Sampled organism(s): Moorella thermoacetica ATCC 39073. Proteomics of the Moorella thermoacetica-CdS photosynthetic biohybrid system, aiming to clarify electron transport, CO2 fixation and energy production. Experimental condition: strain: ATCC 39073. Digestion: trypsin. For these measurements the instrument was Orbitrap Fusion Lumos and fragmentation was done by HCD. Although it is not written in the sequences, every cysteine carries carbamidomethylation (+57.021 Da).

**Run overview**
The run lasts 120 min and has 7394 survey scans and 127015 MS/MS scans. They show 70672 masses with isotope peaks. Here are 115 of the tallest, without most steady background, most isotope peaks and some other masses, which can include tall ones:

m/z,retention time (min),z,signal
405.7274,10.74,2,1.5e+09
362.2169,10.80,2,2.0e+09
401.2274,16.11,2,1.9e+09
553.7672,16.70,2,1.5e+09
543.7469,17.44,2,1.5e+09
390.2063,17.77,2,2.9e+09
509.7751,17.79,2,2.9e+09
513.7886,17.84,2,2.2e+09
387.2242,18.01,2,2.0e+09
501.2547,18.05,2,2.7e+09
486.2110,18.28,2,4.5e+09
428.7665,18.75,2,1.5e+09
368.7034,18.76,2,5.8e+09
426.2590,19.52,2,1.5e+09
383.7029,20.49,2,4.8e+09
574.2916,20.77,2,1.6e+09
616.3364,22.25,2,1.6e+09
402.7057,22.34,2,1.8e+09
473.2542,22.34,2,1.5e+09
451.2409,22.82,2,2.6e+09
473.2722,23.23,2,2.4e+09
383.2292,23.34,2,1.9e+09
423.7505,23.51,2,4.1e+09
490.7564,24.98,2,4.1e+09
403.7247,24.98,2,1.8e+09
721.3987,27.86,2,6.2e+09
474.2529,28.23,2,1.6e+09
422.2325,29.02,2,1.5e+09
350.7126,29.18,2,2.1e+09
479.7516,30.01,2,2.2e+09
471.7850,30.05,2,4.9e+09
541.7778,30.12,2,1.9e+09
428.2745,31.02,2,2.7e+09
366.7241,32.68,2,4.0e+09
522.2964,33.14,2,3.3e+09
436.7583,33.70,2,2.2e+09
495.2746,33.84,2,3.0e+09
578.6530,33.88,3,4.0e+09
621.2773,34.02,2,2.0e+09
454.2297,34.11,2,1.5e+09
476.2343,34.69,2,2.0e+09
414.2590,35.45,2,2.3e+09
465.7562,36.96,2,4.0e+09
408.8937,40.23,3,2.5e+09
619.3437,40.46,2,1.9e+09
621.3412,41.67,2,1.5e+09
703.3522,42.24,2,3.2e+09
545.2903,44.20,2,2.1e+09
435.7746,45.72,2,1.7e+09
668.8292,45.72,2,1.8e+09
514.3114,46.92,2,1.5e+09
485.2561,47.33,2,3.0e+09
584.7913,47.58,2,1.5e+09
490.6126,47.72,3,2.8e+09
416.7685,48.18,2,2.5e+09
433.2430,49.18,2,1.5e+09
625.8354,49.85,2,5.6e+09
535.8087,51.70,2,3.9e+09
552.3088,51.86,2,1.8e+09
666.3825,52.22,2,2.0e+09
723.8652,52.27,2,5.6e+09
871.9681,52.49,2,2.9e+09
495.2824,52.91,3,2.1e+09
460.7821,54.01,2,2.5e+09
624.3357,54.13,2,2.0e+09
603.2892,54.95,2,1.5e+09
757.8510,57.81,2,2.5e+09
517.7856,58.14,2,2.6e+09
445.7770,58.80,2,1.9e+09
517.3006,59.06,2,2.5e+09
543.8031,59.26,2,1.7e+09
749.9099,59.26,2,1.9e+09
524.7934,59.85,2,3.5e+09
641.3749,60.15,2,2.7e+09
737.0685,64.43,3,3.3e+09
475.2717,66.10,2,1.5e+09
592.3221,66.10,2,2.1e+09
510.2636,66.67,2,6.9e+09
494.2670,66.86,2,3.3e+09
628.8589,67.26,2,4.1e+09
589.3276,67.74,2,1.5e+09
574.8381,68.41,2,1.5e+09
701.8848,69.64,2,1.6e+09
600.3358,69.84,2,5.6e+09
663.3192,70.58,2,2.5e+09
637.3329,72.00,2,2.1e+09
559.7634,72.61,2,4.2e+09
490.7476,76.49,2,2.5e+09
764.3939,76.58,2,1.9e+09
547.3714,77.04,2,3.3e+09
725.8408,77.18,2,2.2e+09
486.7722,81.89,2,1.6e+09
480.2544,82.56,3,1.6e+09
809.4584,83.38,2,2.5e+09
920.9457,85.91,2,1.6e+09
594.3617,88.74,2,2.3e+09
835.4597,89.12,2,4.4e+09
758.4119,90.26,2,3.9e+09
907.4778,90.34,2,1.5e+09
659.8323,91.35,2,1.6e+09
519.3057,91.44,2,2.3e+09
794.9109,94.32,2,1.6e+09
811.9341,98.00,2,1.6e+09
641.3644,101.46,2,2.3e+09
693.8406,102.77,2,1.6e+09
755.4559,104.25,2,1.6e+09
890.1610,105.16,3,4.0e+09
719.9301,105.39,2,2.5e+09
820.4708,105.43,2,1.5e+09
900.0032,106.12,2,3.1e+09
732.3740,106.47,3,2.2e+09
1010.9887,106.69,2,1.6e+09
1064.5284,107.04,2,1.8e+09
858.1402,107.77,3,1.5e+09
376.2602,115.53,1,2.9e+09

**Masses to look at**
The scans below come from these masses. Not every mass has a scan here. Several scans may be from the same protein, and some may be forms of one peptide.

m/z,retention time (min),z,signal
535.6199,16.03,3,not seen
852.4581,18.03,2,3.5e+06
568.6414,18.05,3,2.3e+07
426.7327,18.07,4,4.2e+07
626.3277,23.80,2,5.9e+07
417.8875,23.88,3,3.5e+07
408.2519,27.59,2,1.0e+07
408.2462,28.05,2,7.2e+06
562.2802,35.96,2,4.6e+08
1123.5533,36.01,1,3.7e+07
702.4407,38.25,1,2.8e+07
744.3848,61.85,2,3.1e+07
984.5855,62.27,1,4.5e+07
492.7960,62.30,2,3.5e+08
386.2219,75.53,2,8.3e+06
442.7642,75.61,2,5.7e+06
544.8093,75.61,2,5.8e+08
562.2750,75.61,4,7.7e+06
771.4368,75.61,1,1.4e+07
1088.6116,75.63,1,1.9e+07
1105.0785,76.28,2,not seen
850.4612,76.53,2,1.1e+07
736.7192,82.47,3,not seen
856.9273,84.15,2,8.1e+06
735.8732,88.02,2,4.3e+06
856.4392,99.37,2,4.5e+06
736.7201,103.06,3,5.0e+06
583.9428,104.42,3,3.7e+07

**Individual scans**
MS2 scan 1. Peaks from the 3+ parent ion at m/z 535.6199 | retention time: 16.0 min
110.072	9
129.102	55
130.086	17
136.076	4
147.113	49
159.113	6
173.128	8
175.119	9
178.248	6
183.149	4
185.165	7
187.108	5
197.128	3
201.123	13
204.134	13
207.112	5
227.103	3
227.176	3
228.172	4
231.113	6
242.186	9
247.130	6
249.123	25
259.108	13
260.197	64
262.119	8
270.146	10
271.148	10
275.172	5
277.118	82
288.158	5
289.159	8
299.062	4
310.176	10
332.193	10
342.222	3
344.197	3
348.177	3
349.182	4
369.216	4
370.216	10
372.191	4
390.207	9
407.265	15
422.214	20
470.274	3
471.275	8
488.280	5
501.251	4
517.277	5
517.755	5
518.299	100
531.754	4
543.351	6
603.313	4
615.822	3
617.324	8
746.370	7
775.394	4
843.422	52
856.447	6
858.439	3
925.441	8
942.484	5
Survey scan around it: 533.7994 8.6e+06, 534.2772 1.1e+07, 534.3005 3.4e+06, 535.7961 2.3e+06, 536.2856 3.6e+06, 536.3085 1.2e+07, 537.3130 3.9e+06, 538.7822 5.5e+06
Call: LRPENEEGHPVLSK (prob. 0.35) or other (prob. 0.65)
Peak annotations: [(110.072, "imm. H"), (129.102, "y1-H2O"), (130.086, "y1-NH3"), (147.113, "y1"), (175.119, "b3-H2O++"), (332.193, "y6-NH3++"), (369.216, "y7++"), (531.754, "b9++"), (543.351, "y5"), (746.370, "y13++"), (925.441, "b8")]

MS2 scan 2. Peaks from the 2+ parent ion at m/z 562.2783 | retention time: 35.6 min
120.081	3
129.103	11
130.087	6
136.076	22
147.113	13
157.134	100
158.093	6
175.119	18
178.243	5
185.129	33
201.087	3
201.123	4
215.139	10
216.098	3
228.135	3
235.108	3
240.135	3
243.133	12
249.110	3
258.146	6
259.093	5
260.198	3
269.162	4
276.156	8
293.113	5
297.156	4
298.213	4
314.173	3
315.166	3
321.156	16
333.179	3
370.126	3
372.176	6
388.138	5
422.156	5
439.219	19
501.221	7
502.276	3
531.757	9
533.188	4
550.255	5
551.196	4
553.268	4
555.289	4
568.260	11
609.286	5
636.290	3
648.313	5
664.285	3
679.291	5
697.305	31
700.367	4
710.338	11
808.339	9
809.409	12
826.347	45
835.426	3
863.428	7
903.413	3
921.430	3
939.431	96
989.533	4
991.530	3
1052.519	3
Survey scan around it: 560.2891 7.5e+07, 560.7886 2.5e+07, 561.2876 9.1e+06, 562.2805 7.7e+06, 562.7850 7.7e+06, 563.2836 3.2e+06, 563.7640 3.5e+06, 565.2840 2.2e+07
Call: AILEEEYEK (prob. 0.99)
Peak annotations: [(129.103, "y1-H2O"), (130.087, "y1-NH3"), (136.076, "imm. Y"), (147.113, "y1"), (157.134, "a2"), (185.129, "b2"), (215.139, "LE-CO internal"), (243.133, "LE internal"), (258.146, "y2-H2O"), (259.093, "EE internal"), (276.156, "y2"), (293.113, "EY internal"), (298.213, "b3"), (370.126, "EEE-H2O internal"), (372.176, "LEE internal"), (388.138, "EEE internal"), (422.156, "EEY internal"), (439.219, "y3"), (501.221, "LEEE internal"), (550.255, "y4-H2O"), (551.196, "EEEY internal"), (568.260, "y4"), (679.291, "y5-H2O"), (697.305, "y5"), (808.339, "y6-H2O"), (826.347, "y6"), (939.431, "y7"), (1052.519, "y8")]
Further peaks fit a co-eluting peptide: AGSVVTFEADK, charge 2, m/z 562.29; its peaks: b3 216.098, b4 315.166, y3 333.179, y5 609.286, y6 710.338, y7 809.409

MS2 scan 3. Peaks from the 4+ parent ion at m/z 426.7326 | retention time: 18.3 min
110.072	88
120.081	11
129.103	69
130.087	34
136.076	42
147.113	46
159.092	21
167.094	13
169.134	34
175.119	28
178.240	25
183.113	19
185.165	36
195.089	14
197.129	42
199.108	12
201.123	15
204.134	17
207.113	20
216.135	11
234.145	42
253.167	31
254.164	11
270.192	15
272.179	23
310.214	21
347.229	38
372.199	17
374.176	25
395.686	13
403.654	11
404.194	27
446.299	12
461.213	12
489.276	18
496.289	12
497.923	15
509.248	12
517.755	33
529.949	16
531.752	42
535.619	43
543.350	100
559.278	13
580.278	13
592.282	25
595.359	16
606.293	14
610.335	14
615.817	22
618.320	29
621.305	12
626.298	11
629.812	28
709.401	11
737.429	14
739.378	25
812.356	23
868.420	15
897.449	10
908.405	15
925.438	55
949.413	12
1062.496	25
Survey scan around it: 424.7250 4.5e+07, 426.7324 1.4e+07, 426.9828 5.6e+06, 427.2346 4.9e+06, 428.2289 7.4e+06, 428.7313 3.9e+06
Call: VLRPENEEGHPVLSK (prob. 0.99)
Peak annotations: [(110.072, "imm. H"), (129.103, "y1-H2O"), (130.087, "y1-NH3"), (147.113, "y1"), (185.165, "a2"), (216.135, "y2-H2O"), (234.145, "y2"), (272.179, "y5++"), (310.214, "PVL internal"), (347.229, "y3"), (446.299, "y4"), (496.289, "LRPE internal"), (497.923, "y13+++"), (535.619, "y14+++"), (543.350, "y5"), (595.359, "b5"), (621.305, "b11-NH3++"), (629.812, "b11++"), (709.401, "b6"), (737.429, "y7")]

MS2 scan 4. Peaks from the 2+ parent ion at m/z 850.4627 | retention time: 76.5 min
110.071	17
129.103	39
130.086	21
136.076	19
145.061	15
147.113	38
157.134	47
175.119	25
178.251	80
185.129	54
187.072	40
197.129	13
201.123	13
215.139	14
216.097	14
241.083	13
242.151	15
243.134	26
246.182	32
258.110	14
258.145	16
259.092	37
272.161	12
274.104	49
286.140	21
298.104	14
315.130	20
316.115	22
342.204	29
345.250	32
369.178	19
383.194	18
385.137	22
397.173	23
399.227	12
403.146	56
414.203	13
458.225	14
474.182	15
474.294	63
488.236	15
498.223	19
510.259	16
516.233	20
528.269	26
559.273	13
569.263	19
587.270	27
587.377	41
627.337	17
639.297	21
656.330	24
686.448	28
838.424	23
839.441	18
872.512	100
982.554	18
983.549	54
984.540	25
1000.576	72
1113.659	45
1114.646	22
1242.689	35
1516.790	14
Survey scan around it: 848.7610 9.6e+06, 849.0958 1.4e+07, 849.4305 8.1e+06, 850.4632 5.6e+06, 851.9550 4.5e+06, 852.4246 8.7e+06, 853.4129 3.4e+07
Call: LASGEEIQGEVIEVVK (prob. 0.99)
Peak annotations: [(129.103, "y1-H2O"), (130.086, "y1-NH3"), (145.061, "SG internal"), (147.113, "y1"), (157.134, "a2"), (185.129, "b2"), (187.072, "GE internal"), (215.139, "EI-CO internal"), (216.097, "ASG internal"), (241.083, "EE-H2O internal"), (242.151, "IQ internal"), (243.134, "EI internal"), (246.182, "y2"), (259.092, "EE internal"), (272.161, "b3"), (274.104, "SGE internal"), (286.140, "GEV internal"), (298.104, "GEE-H2O internal"), (315.130, "QGE internal"), (316.115, "GEE internal"), (342.204, "EVI internal"), (345.250, "y3"), (399.227, "GEVI internal"), (403.146, "SGEE internal"), (458.225, "b5"), (474.294, "y4"), (559.273, "a6"), (569.263, "b6-H2O"), (587.270, "b6"), (587.377, "y5"), (686.448, "y6"), (872.512, "y8"), (982.554, "y9-H2O"), (983.549, "y9-NH3"), (1000.576, "y9"), (1113.659, "y10"), (1242.689, "y11")]

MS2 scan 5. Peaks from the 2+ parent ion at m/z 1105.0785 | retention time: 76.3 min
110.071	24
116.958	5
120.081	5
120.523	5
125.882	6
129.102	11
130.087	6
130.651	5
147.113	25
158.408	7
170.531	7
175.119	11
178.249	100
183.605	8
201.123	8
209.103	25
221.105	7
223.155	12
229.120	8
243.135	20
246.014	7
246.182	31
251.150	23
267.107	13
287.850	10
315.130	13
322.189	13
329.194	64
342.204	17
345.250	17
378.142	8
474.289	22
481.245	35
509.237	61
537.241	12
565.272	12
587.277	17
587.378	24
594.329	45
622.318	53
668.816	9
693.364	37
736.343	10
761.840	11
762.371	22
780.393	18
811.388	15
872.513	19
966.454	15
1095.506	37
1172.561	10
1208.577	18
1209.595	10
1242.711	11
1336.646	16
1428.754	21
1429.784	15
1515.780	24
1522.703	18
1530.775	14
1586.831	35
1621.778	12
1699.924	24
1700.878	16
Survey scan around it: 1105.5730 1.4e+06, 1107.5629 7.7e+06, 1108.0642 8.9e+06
Call: LEEHLASGEEIQGEVIEVVK with an M+1 precursor (prob. 0.99)
Peak annotations: [(110.071, "imm. H"), (129.102, "y1-H2O"), (130.087, "y1-NH3"), (147.113, "y1"), (201.123, "EV-CO internal"), (223.155, "HL-CO internal"), (229.120, "EV internal"), (243.135, "b2"), (246.182, "y2"), (251.150, "HL internal"), (267.107, "EH internal"), (315.130, "QGE internal"), (322.189, "HLA internal"), (342.204, "EVI internal"), (345.250, "y3"), (474.289, "y4"), (481.245, "a4"), (509.237, "b4"), (587.378, "y5"), (594.329, "a5"), (622.318, "b5"), (668.816, "b12++"), (693.364, "b6"), (761.840, "b14++"), (762.371, "b7-H2O"), (780.393, "b7"), (811.388, "b15++"), (872.513, "y8"), (966.454, "b9"), (1095.506, "b10"), (1208.577, "b11"), (1242.711, "y11"), (1336.646, "b12"), (1428.754, "y13"), (1515.780, "y14"), (1522.703, "b14"), (1586.831, "y15"), (1621.778, "b15"), (1699.924, "y16")]

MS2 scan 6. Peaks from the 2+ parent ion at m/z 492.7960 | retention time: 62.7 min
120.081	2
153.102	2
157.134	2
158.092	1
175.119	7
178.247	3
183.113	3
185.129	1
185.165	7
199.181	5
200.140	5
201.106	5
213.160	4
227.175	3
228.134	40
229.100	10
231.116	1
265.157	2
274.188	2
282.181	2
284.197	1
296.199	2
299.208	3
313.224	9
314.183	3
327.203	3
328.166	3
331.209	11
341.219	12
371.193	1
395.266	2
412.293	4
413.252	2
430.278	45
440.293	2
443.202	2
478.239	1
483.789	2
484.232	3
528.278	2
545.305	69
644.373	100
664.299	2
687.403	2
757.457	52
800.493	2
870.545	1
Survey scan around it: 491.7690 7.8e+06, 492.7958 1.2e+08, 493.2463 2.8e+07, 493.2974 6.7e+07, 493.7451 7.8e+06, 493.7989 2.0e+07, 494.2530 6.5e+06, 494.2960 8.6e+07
Call: GGLLVDVGVR (prob. 0.99)
Peak annotations: [(158.092, "y1-NH3"), (175.119, "y1"), (185.165, "LV-CO internal"), (199.181, "LL-CO internal"), (200.140, "a3"), (213.160, "LV internal"), (227.175, "LL internal"), (228.134, "b3"), (274.188, "y2"), (284.197, "GLL internal"), (313.224, "a4"), (314.183, "y3-NH3"), (331.209, "y3"), (341.219, "b4"), (371.193, "VDVG internal"), (413.252, "y4-NH3"), (430.278, "y4"), (483.789, "precursor-H2O++"), (528.278, "y5-NH3"), (545.305, "y5"), (644.373, "y6"), (757.457, "y7"), (870.545, "y8")]

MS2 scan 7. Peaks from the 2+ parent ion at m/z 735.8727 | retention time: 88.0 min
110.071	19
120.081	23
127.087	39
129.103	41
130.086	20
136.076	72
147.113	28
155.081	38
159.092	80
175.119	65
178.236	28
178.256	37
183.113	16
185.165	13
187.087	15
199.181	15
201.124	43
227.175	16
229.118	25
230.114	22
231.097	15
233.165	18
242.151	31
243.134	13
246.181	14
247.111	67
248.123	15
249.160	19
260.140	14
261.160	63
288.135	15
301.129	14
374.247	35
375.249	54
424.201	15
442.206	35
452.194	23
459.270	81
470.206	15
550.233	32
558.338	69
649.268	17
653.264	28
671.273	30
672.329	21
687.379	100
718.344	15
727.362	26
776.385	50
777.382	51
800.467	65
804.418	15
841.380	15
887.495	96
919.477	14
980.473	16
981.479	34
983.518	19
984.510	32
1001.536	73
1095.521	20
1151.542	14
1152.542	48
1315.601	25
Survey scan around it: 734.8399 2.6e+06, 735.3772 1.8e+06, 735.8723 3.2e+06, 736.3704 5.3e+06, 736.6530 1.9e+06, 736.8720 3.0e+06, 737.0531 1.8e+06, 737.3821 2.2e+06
Call: [Gln->pyro-Glu]-QATWNSLEVGQVR (prob. 0.99)
Peak annotations: [(155.081, "a2"), (159.092, "imm. W"), (175.119, "y1"), (442.206, "a4"), (452.194, "b4-H2O"), (459.270, "y4"), (470.206, "b4"), (558.338, "y5"), (653.264, "b6-H2O"), (671.273, "b6"), (687.379, "y6"), (727.362, "precursor-NH3++"), (800.467, "y7"), (887.495, "y8"), (983.518, "y9-H2O"), (984.510, "y9-NH3"), (1001.536, "y9")]

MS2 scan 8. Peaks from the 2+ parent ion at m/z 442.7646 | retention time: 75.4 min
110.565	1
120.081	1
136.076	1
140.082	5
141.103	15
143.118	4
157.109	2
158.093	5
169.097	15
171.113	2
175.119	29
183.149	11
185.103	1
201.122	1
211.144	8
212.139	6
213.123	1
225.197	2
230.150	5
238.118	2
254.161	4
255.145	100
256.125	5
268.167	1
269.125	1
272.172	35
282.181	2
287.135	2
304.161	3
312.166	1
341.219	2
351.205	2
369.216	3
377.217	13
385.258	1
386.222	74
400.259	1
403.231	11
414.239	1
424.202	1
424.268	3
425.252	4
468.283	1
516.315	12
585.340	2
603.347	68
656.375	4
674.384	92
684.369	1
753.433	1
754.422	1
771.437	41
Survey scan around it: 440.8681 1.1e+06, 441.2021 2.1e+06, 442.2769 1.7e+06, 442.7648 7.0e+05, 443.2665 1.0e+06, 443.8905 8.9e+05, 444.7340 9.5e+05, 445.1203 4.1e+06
Call: LPASLVER (prob. 0.99)
Peak annotations: [(141.103, "PA-CO internal"), (157.109, "y1-H2O"), (158.093, "y1-NH3"), (169.097, "PA internal"), (175.119, "y1"), (183.149, "a2"), (201.122, "SL internal"), (211.144, "b2"), (282.181, "b3"), (287.135, "y2-NH3"), (304.161, "y2"), (341.219, "a4"), (351.205, "b4-H2O"), (369.216, "b4"), (377.217, "y7-H2O++"), (386.222, "y7++"), (403.231, "y3"), (468.283, "PASLV internal"), (516.315, "y4"), (585.340, "y5-H2O"), (603.347, "y5"), (656.375, "y6-H2O"), (674.384, "y6"), (753.433, "y7-H2O"), (771.437, "y7")]

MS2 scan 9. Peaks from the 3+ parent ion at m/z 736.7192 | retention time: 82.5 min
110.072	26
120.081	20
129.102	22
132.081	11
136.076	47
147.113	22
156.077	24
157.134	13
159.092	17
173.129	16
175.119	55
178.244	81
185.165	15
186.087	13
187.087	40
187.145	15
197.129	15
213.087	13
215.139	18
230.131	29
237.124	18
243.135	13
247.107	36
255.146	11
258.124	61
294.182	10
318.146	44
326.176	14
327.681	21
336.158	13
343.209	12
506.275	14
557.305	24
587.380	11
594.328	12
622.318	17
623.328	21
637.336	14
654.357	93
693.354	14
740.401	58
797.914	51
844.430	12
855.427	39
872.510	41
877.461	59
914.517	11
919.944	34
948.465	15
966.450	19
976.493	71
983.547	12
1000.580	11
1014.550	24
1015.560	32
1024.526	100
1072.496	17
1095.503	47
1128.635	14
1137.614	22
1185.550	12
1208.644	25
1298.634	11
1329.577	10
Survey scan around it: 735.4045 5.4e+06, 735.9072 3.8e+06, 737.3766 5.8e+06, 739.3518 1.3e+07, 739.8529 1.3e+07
Relative to scan 4, this peptide measures about 508.22 Da heavier. The peaks in common include that scan's y1, y5, y8 and y9. Moved by the same mass: scan 4's b2 to 693.354 (b6 here), b5 to 966.450 (b9 here), b6 to 1095.503 (b10 here).
Call: LEEHLASGEEIQGEVIEVVK (prob. 0.99)
Peak annotations: [(110.072, "imm. H"), (129.102, "y1-H2O"), (147.113, "y1"), (173.129, "y3++"), (215.139, "a2"), (243.135, "b2"), (587.380, "y5"), (594.328, "a5"), (622.318, "b5"), (693.354, "b6"), (872.510, "y8"), (966.450, "b9"), (983.547, "y9-NH3"), (1000.580, "y9"), (1095.503, "b10")]

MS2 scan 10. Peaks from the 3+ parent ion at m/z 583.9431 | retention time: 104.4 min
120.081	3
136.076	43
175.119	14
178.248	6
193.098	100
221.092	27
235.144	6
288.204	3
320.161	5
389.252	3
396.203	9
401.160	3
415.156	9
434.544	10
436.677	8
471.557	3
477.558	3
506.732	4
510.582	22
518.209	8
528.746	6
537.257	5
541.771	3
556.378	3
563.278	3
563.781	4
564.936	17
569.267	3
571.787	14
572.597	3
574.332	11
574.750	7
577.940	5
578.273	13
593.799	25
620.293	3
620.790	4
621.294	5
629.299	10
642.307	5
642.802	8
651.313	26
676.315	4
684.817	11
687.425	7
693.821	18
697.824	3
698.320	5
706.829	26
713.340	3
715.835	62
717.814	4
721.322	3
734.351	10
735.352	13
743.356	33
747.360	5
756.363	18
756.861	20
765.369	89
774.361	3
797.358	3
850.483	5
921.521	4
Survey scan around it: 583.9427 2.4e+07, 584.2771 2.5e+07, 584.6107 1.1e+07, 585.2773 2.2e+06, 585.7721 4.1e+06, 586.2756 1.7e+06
Call: no reliable match

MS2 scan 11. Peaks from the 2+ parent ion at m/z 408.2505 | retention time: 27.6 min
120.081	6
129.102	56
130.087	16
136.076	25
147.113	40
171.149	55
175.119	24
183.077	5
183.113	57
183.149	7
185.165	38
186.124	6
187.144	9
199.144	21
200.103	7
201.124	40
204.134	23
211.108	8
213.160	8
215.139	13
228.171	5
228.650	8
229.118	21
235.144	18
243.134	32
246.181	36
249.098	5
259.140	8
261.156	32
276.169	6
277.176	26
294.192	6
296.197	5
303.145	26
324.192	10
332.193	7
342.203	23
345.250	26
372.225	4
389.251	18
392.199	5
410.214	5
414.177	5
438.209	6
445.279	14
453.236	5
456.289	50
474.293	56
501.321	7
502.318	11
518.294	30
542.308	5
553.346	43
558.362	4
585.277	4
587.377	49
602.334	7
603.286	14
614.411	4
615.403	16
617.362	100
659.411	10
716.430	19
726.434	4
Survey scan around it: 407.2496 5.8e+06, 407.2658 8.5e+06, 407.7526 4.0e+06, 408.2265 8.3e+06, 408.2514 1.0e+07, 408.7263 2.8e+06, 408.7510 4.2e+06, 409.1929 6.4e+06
Compared with scan 4, this peptide measures about 884.42 Da lighter. Recurring here: that scan's y1, y2, y3, y4 and y5.
Call: EVIEVVK (prob. 0.85) or other (prob. 0.15)
Peak annotations: [(129.102, "y1-H2O"), (130.087, "y1-NH3"), (147.113, "y1"), (201.124, "a2"), (211.108, "b2-H2O"), (228.171, "y2-H2O"), (229.118, "b2"), (246.181, "y2"), (294.192, "y5++"), (324.192, "b3-H2O"), (342.203, "b3"), (345.250, "y3"), (453.236, "b4-H2O"), (474.293, "y4"), (587.377, "y5")]

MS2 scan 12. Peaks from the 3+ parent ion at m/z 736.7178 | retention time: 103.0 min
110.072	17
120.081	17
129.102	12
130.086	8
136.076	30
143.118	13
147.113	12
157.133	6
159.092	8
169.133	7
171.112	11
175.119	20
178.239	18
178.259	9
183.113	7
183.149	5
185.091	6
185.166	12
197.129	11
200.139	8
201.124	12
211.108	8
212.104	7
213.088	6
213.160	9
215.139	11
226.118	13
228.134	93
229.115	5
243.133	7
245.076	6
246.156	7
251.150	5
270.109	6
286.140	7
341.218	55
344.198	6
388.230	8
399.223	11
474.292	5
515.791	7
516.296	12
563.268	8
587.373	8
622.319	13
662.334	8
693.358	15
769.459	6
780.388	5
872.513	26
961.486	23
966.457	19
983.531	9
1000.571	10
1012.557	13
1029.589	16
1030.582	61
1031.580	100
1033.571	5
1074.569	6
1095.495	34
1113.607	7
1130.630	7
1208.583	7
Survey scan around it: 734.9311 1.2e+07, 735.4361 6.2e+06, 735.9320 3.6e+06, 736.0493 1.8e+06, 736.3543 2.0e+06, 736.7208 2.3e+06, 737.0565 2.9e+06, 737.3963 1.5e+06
Same precursor as scan 9, but 20 min later. The peaks in common include that scan's b5, b6, b9, b10, y1, y5, y8 and y9.
Call: LEEHLASGEEIQGEVIEVVK (prob. 0.99)
Peak annotations: [(110.072, "imm. H"), (129.102, "y1-H2O"), (130.086, "y1-NH3"), (147.113, "y1"), (215.139, "a2"), (243.133, "b2"), (286.140, "GEV internal"), (474.292, "y4"), (587.373, "y5"), (622.319, "b5"), (693.358, "b6"), (780.388, "b7"), (872.513, "y8"), (966.457, "b9"), (983.531, "y9-NH3"), (1000.571, "y9"), (1095.495, "b10"), (1208.583, "b11")]
Further peaks fit a co-eluting peptide: GILDIGEIVDVDSK, charge 2, m/z 736.90; its peaks: b2 171.112, b4 399.223, y5 563.268, y6 662.334, y9 961.486, y10 1074.569

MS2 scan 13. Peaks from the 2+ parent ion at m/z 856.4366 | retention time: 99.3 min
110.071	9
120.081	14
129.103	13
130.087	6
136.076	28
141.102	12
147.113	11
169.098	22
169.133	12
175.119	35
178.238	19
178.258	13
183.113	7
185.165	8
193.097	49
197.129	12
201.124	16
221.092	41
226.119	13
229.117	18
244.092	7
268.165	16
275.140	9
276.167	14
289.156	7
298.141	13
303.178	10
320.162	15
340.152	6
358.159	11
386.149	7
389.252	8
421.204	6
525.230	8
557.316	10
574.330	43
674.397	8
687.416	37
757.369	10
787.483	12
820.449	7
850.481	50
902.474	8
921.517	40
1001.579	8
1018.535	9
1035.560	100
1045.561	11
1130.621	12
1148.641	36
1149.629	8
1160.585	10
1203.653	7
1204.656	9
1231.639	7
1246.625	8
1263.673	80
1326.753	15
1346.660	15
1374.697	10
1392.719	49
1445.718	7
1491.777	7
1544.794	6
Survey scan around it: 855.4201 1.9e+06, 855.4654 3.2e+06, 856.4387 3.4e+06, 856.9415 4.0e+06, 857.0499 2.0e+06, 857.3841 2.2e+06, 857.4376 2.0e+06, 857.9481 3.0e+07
Call: GYVEDLNAYLGQTLR (prob. 0.98)
Peak annotations: [(136.076, "imm. Y"), (175.119, "y1"), (193.097, "a2"), (201.124, "VE-CO internal"), (221.092, "b2"), (229.117, "VE internal"), (320.162, "b3"), (340.152, "EDL-H2O internal"), (358.159, "EDL internal"), (389.252, "y3"), (574.330, "y5"), (687.416, "y6"), (850.481, "y7"), (921.517, "y8"), (1018.535, "y9-NH3"), (1035.560, "y9"), (1148.641, "y10"), (1263.673, "y11"), (1374.697, "y12-H2O"), (1392.719, "y12"), (1491.777, "y13")]

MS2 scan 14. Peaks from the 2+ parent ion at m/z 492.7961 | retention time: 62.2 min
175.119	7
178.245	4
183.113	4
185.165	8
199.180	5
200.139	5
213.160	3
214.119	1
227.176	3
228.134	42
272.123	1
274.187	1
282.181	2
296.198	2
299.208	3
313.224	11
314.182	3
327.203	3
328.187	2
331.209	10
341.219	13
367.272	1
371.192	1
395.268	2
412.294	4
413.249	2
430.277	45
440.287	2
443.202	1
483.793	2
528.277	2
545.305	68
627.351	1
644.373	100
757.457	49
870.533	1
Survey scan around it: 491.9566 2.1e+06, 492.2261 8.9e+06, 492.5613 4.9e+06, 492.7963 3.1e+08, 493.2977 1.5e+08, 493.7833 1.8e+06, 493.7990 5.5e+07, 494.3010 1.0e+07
Same precursor as scan 6 and at about the same time. Recurring here: scan 6's y1, y2, y3, y4, y5, y6, y7 and y8.
Call: GGLLVDVGVR (prob. 0.99)
Peak annotations: [(175.119, "y1"), (185.165, "LV-CO internal"), (199.180, "LL-CO internal"), (200.139, "a3"), (213.160, "LV internal"), (227.176, "LL internal"), (228.134, "b3"), (272.123, "DVG internal"), (274.187, "y2"), (313.224, "a4"), (314.182, "y3-NH3"), (328.187, "LVD internal"), (331.209, "y3"), (341.219, "b4"), (371.192, "VDVG internal"), (412.294, "a5"), (413.249, "y4-NH3"), (430.277, "y4"), (440.287, "b5"), (483.793, "precursor-H2O++"), (528.277, "y5-NH3"), (545.305, "y5"), (627.351, "y6-NH3"), (644.373, "y6"), (757.457, "y7"), (870.533, "y8")]

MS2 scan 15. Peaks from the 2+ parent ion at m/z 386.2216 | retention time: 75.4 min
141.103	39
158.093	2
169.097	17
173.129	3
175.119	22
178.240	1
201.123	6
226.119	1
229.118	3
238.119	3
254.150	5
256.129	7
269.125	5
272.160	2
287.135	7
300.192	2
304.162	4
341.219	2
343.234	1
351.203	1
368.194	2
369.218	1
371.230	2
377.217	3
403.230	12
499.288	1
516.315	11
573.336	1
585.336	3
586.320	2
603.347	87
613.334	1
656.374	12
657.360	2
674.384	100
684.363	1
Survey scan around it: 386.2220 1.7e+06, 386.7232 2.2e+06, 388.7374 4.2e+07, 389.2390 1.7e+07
Compared with scan 8, this peptide measures about 113.09 Da lighter. Shared peaks include that scan's y1, y2, y3, y4, y5 and y6. Moved by the same mass: scan 8's b3 to 169.097 (b2 here), b4 to 256.129 (b3 here).
Call: PASLVER (prob. 0.99)
Peak annotations: [(141.103, "a2"), (158.093, "y1-NH3"), (169.097, "b2"), (173.129, "SL-CO internal"), (175.119, "y1"), (201.123, "SL internal"), (229.118, "VE internal"), (238.119, "b3-H2O"), (254.150, "ASL-H2O internal"), (256.129, "b3"), (272.160, "ASL internal"), (287.135, "y2-NH3"), (300.192, "SLV internal"), (304.162, "y2"), (351.203, "b4-H2O"), (371.230, "ASLV internal"), (377.217, "precursor-H2O++"), (403.230, "y3"), (499.288, "y4-NH3"), (516.315, "y4"), (585.336, "y5-H2O"), (586.320, "y5-NH3"), (603.347, "y5"), (656.374, "y6-H2O"), (657.360, "y6-NH3"), (674.384, "y6")]

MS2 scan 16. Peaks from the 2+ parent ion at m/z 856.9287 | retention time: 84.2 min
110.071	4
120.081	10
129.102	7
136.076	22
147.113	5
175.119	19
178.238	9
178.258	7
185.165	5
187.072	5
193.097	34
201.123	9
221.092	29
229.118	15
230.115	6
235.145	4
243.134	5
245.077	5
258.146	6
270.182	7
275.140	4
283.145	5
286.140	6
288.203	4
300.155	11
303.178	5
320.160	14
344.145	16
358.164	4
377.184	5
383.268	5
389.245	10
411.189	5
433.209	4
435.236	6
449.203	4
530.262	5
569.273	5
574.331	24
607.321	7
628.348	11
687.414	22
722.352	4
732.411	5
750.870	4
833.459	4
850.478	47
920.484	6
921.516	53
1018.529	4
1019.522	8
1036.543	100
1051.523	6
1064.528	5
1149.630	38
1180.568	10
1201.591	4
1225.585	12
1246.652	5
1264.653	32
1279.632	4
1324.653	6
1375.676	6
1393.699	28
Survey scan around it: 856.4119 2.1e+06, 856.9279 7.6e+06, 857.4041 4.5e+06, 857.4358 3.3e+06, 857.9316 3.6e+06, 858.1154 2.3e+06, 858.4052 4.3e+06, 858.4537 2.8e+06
Relative to scan 13, this peptide measures about 0.98 Da heavier. Shared peaks include that scan's b2, b3, y1, y5, y6, y7 and y8. Moved by the same mass: that scan's y9 to 1036.543, y10 to 1149.630, y11 to 1264.653, y12 to 1393.699.
Call: GYVEDLN[Deamidated]AYLGQTLR (prob. 0.99)
Peak annotations: [(136.076, "imm. Y"), (175.119, "y1"), (187.072, "N[Deamidated]A internal"), (193.097, "a2"), (201.123, "VE-CO internal"), (221.092, "b2"), (229.118, "VE internal"), (230.115, "QT internal"), (245.077, "ED internal"), (288.203, "y2"), (300.155, "LN[Deamidated]A internal"), (320.160, "b3"), (344.145, "VED internal"), (358.164, "EDL internal"), (449.203, "b4"), (574.331, "y5"), (687.414, "y6"), (833.459, "y7-NH3"), (850.478, "y7"), (921.516, "y8"), (1018.529, "y9-H2O"), (1019.522, "y9-NH3"), (1036.543, "y9"), (1149.630, "y10"), (1246.652, "y11-H2O"), (1264.653, "y11"), (1375.676, "y12-H2O"), (1393.699, "y12")]

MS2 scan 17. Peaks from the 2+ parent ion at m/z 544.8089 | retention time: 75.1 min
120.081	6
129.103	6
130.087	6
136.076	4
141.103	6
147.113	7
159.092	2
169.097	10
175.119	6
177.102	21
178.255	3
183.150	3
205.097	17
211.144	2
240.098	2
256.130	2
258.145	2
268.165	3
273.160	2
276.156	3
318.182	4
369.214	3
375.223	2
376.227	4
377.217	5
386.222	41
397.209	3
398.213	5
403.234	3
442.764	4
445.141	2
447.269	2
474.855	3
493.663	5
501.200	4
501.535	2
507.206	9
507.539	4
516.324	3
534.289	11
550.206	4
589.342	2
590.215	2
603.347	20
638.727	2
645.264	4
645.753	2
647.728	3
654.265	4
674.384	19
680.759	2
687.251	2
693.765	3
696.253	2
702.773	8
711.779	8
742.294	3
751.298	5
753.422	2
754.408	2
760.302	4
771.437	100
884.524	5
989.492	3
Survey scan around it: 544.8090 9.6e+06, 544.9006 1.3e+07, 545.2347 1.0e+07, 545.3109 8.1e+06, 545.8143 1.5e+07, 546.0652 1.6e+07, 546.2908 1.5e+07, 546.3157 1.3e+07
Relative to scan 8, this peptide measures about 204.09 Da heavier. The two peak together, so the shorter may have broken off the longer in the ion source. Recurring here: that scan's y1, y3, y5, y6, y7 and y7++.
Call: GFLPASLVER (prob. 0.99)
Peak annotations: [(120.081, "imm. F"), (141.103, "PA-CO internal"), (169.097, "PA internal"), (175.119, "y1"), (177.102, "a2"), (183.150, "LP-CO internal"), (205.097, "b2"), (211.144, "LP internal"), (256.130, "PAS internal"), (318.182, "b3"), (369.214, "LPAS internal"), (377.217, "y7-H2O++"), (386.222, "y7++"), (403.234, "y3"), (442.764, "y8++"), (603.347, "y5"), (674.384, "y6"), (753.422, "y7-H2O"), (754.408, "y7-NH3"), (771.437, "y7"), (884.524, "y8")]

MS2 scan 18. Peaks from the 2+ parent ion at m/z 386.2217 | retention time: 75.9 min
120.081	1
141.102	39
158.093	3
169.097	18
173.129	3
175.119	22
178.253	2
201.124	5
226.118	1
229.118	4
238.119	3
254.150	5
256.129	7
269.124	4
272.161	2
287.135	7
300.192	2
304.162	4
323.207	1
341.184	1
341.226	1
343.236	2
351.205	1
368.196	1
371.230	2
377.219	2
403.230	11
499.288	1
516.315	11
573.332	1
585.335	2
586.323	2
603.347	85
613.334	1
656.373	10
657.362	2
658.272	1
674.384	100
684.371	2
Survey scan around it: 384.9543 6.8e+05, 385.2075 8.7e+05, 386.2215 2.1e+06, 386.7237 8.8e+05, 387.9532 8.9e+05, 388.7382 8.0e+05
Same precursor as scan 15. The peaks in common include that scan's b2, b3, y1, y2, y3, y4, y5 and y6.
Call: PASLVER (prob. 0.99)
Peak annotations: [(141.102, "a2"), (158.093, "y1-NH3"), (169.097, "b2"), (173.129, "SL-CO internal"), (175.119, "y1"), (201.124, "SL internal"), (229.118, "VE internal"), (238.119, "b3-H2O"), (254.150, "ASL-H2O internal"), (256.129, "b3"), (272.161, "ASL internal"), (287.135, "y2-NH3"), (300.192, "SLV internal"), (304.162, "y2"), (351.205, "b4-H2O"), (371.230, "ASLV internal"), (377.219, "precursor-H2O++"), (403.230, "y3"), (499.288, "y4-NH3"), (516.315, "y4"), (585.335, "y5-H2O"), (586.323, "y5-NH3"), (603.347, "y5"), (656.373, "y6-H2O"), (657.362, "y6-NH3"), (674.384, "y6")]

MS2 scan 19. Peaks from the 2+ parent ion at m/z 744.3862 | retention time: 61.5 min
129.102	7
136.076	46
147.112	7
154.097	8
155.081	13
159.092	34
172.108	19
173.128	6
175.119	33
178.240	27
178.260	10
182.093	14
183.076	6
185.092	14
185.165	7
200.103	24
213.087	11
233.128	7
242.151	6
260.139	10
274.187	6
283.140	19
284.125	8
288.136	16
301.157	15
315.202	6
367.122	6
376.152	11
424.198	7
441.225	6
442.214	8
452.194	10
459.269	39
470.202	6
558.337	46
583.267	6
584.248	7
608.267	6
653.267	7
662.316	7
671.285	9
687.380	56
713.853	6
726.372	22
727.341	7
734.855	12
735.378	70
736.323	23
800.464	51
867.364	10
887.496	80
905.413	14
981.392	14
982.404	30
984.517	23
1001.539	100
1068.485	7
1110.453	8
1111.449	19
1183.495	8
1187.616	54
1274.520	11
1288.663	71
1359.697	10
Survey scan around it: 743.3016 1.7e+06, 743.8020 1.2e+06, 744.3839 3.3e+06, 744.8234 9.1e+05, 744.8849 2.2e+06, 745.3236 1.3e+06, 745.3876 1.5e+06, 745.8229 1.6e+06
Relative to scan 7, this peptide measures about 17.03 Da heavier. Shared peaks include that scan's y1, y4, y5, y6, y7, y8 and y9.
Call: QATWNSLEVGQVR (prob. 0.99)
Peak annotations: [(159.092, "imm. W"), (172.108, "a2"), (175.119, "y1"), (182.093, "b2-H2O"), (183.076, "b2-NH3"), (200.103, "b2"), (260.139, "TW-CO internal"), (274.187, "y2"), (283.140, "b3-H2O"), (284.125, "b3-NH3"), (288.136, "TW internal"), (459.269, "y4"), (470.202, "b4-NH3"), (558.337, "y5"), (583.267, "b5-H2O"), (584.248, "b5-NH3"), (671.285, "b6-NH3"), (687.380, "y6"), (735.378, "precursor-H2O++"), (800.464, "y7"), (887.496, "y8"), (984.517, "y9-NH3"), (1001.539, "y9"), (1187.616, "y10"), (1288.663, "y11"), (1359.697, "y12")]

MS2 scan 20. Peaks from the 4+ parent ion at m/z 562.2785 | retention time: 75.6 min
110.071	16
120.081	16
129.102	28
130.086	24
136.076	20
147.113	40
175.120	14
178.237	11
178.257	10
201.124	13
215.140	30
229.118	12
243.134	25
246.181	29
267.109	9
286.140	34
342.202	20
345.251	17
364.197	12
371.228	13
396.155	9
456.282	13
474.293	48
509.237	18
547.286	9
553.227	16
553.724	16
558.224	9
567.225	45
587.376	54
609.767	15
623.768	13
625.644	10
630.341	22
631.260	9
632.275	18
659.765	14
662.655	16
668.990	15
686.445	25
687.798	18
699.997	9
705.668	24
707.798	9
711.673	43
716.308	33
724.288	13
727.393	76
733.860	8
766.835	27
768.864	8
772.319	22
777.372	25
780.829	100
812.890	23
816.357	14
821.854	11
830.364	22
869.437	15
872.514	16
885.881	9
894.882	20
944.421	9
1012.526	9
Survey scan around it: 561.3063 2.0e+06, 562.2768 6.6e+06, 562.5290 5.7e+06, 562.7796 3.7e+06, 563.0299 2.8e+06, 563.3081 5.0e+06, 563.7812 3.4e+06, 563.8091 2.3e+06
Compared with scan 9, this peptide measures about 37.95 Da heavier. The peaks in common include that scan's b2, y1, y5 and y8.
Call: LEEHLASGEEIQGEVIEVVK + a calcium ion in place of two protons (+37.947 Da) (site open) (prob. 0.90)
Peak annotations: [(110.071, "imm. H"), (129.102, "y1-H2O"), (130.086, "y1-NH3"), (147.113, "y1"), (201.124, "EV-CO internal"), (215.140, "a2"), (229.118, "EV internal"), (243.134, "b2"), (246.181, "y2"), (267.109, "EH internal"), (286.140, "GEV internal"), (342.202, "EVI internal"), (345.251, "y3"), (396.155, "EEH internal"), (456.282, "y4-H2O"), (474.293, "y4"), (509.237, "b4"), (558.224, "b10-H2O++"), (567.225, "b10++"), (587.376, "y5"), (623.768, "b11++"), (625.644, "y17+++"), (686.445, "y6"), (687.798, "b12++"), (707.798, "b13-NH3++"), (711.673, "y19+++"), (716.308, "b13++"), (733.860, "y13++"), (768.864, "y14-NH3++"), (772.319, "b14-NH3++"), (777.372, "y14++"), (780.829, "b14++"), (812.890, "y15++"), (821.854, "b15-NH3++"), (830.364, "b15++"), (869.437, "y16++"), (872.514, "y8")]

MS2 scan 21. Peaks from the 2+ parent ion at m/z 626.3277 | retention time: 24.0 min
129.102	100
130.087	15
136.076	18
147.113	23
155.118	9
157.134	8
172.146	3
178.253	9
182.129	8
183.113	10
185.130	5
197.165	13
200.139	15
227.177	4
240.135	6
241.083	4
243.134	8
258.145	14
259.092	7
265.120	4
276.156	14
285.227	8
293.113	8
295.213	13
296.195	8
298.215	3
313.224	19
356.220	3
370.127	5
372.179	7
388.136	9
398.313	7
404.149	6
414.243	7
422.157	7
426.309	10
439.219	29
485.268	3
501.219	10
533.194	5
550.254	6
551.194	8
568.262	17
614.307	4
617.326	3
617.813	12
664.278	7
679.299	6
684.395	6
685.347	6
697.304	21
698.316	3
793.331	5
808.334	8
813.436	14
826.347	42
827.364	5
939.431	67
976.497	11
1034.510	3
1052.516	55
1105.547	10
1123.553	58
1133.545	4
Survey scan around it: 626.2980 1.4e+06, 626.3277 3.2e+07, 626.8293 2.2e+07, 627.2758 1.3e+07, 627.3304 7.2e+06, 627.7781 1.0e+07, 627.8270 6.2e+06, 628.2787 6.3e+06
Compared with scan 2, this peptide measures about 128.10 Da heavier. Shared peaks include scan 2's y1, y2, y3, y4, y5, y6, y7 and y8. Shifted by that mass: that scan's b2 to 313.224 (b3 here), b3 to 426.309 (b4 here).
Call: KAILEEEYEK (prob. 0.99)
Peak annotations: [(129.102, "y1-H2O"), (130.087, "y1-NH3"), (136.076, "imm. Y"), (147.113, "y1"), (157.134, "AI-CO internal"), (172.146, "a2"), (182.129, "b2-H2O"), (183.113, "b2-NH3"), (185.130, "AI internal"), (200.139, "b2"), (227.177, "IL internal"), (241.083, "EE-H2O internal"), (243.134, "LE internal"), (258.145, "y2-H2O"), (259.092, "EE internal"), (265.120, "EY-CO internal"), (276.156, "y2"), (285.227, "a3"), (293.113, "EY internal"), (295.213, "b3-H2O"), (296.195, "b3-NH3"), (298.215, "AIL internal"), (313.224, "b3"), (356.220, "ILE internal"), (370.127, "EEE-H2O internal"), (372.179, "LEE internal"), (388.136, "EEE internal"), (398.313, "a4"), (404.149, "EEY-H2O internal"), (422.157, "EEY internal"), (426.309, "b4"), (439.219, "y3"), (501.219, "LEEE internal"), (550.254, "y4-H2O"), (568.262, "y4"), (617.326, "precursor-H2O++"), (617.813, "precursor-NH3++"), (679.299, "y5-H2O"), (684.395, "b6"), (697.304, "y5"), (808.334, "y6-H2O"), (813.436, "b7"), (826.347, "y6"), (939.431, "y7"), (976.497, "b8"), (1034.510, "y8-H2O"), (1052.516, "y8"), (1105.547, "b9"), (1123.553, "y9")]

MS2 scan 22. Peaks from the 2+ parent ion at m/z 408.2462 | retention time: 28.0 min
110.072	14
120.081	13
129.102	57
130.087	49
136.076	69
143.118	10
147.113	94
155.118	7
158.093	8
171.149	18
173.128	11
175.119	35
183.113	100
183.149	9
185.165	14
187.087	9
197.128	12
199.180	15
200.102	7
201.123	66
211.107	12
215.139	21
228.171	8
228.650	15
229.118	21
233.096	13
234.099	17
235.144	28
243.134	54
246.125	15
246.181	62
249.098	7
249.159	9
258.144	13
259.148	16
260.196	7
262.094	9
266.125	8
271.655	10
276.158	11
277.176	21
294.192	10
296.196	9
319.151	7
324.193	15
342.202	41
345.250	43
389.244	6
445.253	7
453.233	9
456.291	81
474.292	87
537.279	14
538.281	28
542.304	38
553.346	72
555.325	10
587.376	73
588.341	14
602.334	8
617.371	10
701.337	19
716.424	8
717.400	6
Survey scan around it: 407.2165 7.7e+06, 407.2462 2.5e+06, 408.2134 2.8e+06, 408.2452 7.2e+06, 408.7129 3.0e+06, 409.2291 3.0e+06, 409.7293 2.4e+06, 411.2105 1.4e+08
Same precursor as scan 11 and at about the same time. Recurring here: that scan's b2, b3, y1, y2, y3, y4, y5 and y5++.
Call: EVIEVVK (prob. 0.85) or other (prob. 0.15)
Peak annotations: [(129.102, "y1-H2O"), (130.087, "y1-NH3"), (147.113, "y1"), (201.123, "a2"), (211.107, "b2-H2O"), (228.171, "y2-H2O"), (229.118, "b2"), (246.181, "y2"), (294.192, "y5++"), (324.193, "b3-H2O"), (342.202, "b3"), (345.250, "y3"), (453.233, "b4-H2O"), (474.292, "y4"), (587.376, "y5")]

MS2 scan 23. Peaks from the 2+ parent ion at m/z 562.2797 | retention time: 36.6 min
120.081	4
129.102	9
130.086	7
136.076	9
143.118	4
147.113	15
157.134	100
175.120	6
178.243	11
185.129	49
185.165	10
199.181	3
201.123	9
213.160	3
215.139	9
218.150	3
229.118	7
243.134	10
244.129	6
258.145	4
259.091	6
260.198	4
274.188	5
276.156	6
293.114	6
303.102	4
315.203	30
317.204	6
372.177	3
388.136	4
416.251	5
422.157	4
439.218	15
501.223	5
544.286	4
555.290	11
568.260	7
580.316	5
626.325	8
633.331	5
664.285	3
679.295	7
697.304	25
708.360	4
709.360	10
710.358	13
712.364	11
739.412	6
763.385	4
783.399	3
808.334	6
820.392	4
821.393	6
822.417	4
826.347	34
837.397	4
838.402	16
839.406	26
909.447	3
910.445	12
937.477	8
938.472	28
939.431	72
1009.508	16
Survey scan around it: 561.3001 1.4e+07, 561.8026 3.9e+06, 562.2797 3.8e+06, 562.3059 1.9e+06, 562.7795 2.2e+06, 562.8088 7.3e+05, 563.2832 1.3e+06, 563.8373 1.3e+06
Same precursor as scan 2. Recurring here: scan 2's b2, y1, y2, y3, y4, y5, y6 and y7.
Call: AILEEEYEK (prob. 0.99)
Peak annotations: [(129.102, "y1-H2O"), (130.086, "y1-NH3"), (136.076, "imm. Y"), (147.113, "y1"), (157.134, "a2"), (185.129, "b2"), (215.139, "LE-CO internal"), (243.134, "LE internal"), (258.145, "y2-H2O"), (259.091, "EE internal"), (276.156, "y2"), (293.114, "EY internal"), (372.177, "LEE internal"), (388.136, "EEE internal"), (422.157, "EEY internal"), (439.218, "y3"), (501.223, "LEEE internal"), (568.260, "y4"), (679.295, "y5-H2O"), (697.304, "y5"), (808.334, "y6-H2O"), (826.347, "y6"), (939.431, "y7")]
Further peaks fit a co-eluting peptide: LAVEEYTPAK, charge 2, m/z 560.80; its peaks: y2 218.150, y3 315.203, y4 416.251, y6 708.360, y7 837.397

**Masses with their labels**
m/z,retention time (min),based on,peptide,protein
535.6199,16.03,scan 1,LRPENEEGHPVLSK (only a guess),"ispH, if the peptide is right"
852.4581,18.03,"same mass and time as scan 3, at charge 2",VLRPENEEGHPVLSK,ispH
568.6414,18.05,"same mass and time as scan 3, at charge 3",VLRPENEEGHPVLSK,ispH
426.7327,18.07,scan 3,VLRPENEEGHPVLSK,ispH
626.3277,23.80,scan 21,KAILEEEYEK,ispH
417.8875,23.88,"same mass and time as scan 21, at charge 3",KAILEEEYEK,ispH
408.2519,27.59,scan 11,EVIEVVK,ispH
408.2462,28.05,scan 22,EVIEVVK,ispH
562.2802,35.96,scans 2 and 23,AILEEEYEK,ispH
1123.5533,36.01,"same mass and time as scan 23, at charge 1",AILEEEYEK,ispH
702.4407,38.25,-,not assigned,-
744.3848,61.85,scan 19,QATWNSLEVGQVR,ispH
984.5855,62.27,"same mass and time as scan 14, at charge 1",GGLLVDVGVR,ispH
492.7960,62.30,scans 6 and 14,GGLLVDVGVR,ispH
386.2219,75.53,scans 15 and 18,PASLVER,ispH
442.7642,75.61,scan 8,LPASLVER,ispH
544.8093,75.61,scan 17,GFLPASLVER,ispH
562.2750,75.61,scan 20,"LEEHLASGEEIQGEVIEVVK and a calcium ion in place of two protons (+37.947 Da), position not fixed by the fragments",ispH
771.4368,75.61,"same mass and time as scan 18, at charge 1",PASLVER,ispH
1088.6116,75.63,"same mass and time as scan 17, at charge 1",GFLPASLVER,ispH
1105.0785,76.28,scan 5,LEEHLASGEEIQGEVIEVVK with an M+1 precursor,ispH
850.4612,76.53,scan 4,LASGEEIQGEVIEVVK,ispH
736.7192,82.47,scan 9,LEEHLASGEEIQGEVIEVVK,ispH
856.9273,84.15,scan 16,GYVEDLN[Deamidated]AYLGQTLR,ispH
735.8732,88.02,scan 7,[Gln->pyro-Glu]-QATWNSLEVGQVR,ispH
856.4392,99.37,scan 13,GYVEDLNAYLGQTLR,ispH
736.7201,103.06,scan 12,LEEHLASGEEIQGEVIEVVK,ispH
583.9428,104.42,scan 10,not assigned,-

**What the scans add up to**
- Scans 2, 3, 4, 5, 6, 7, 8, 9, 11, 12, 13, 14, 15, 16, 17, 18, 19, 20, 21, 22 and 23: 12 peptides of 4-hydroxy-3-methylbut-2-enyl diphosphate reductase (ispH, Q2RIU7). These scans cover residues 419-433, 445-499, 517-526 and 529-541 of its 736 residues. Scan 1 may belong here too.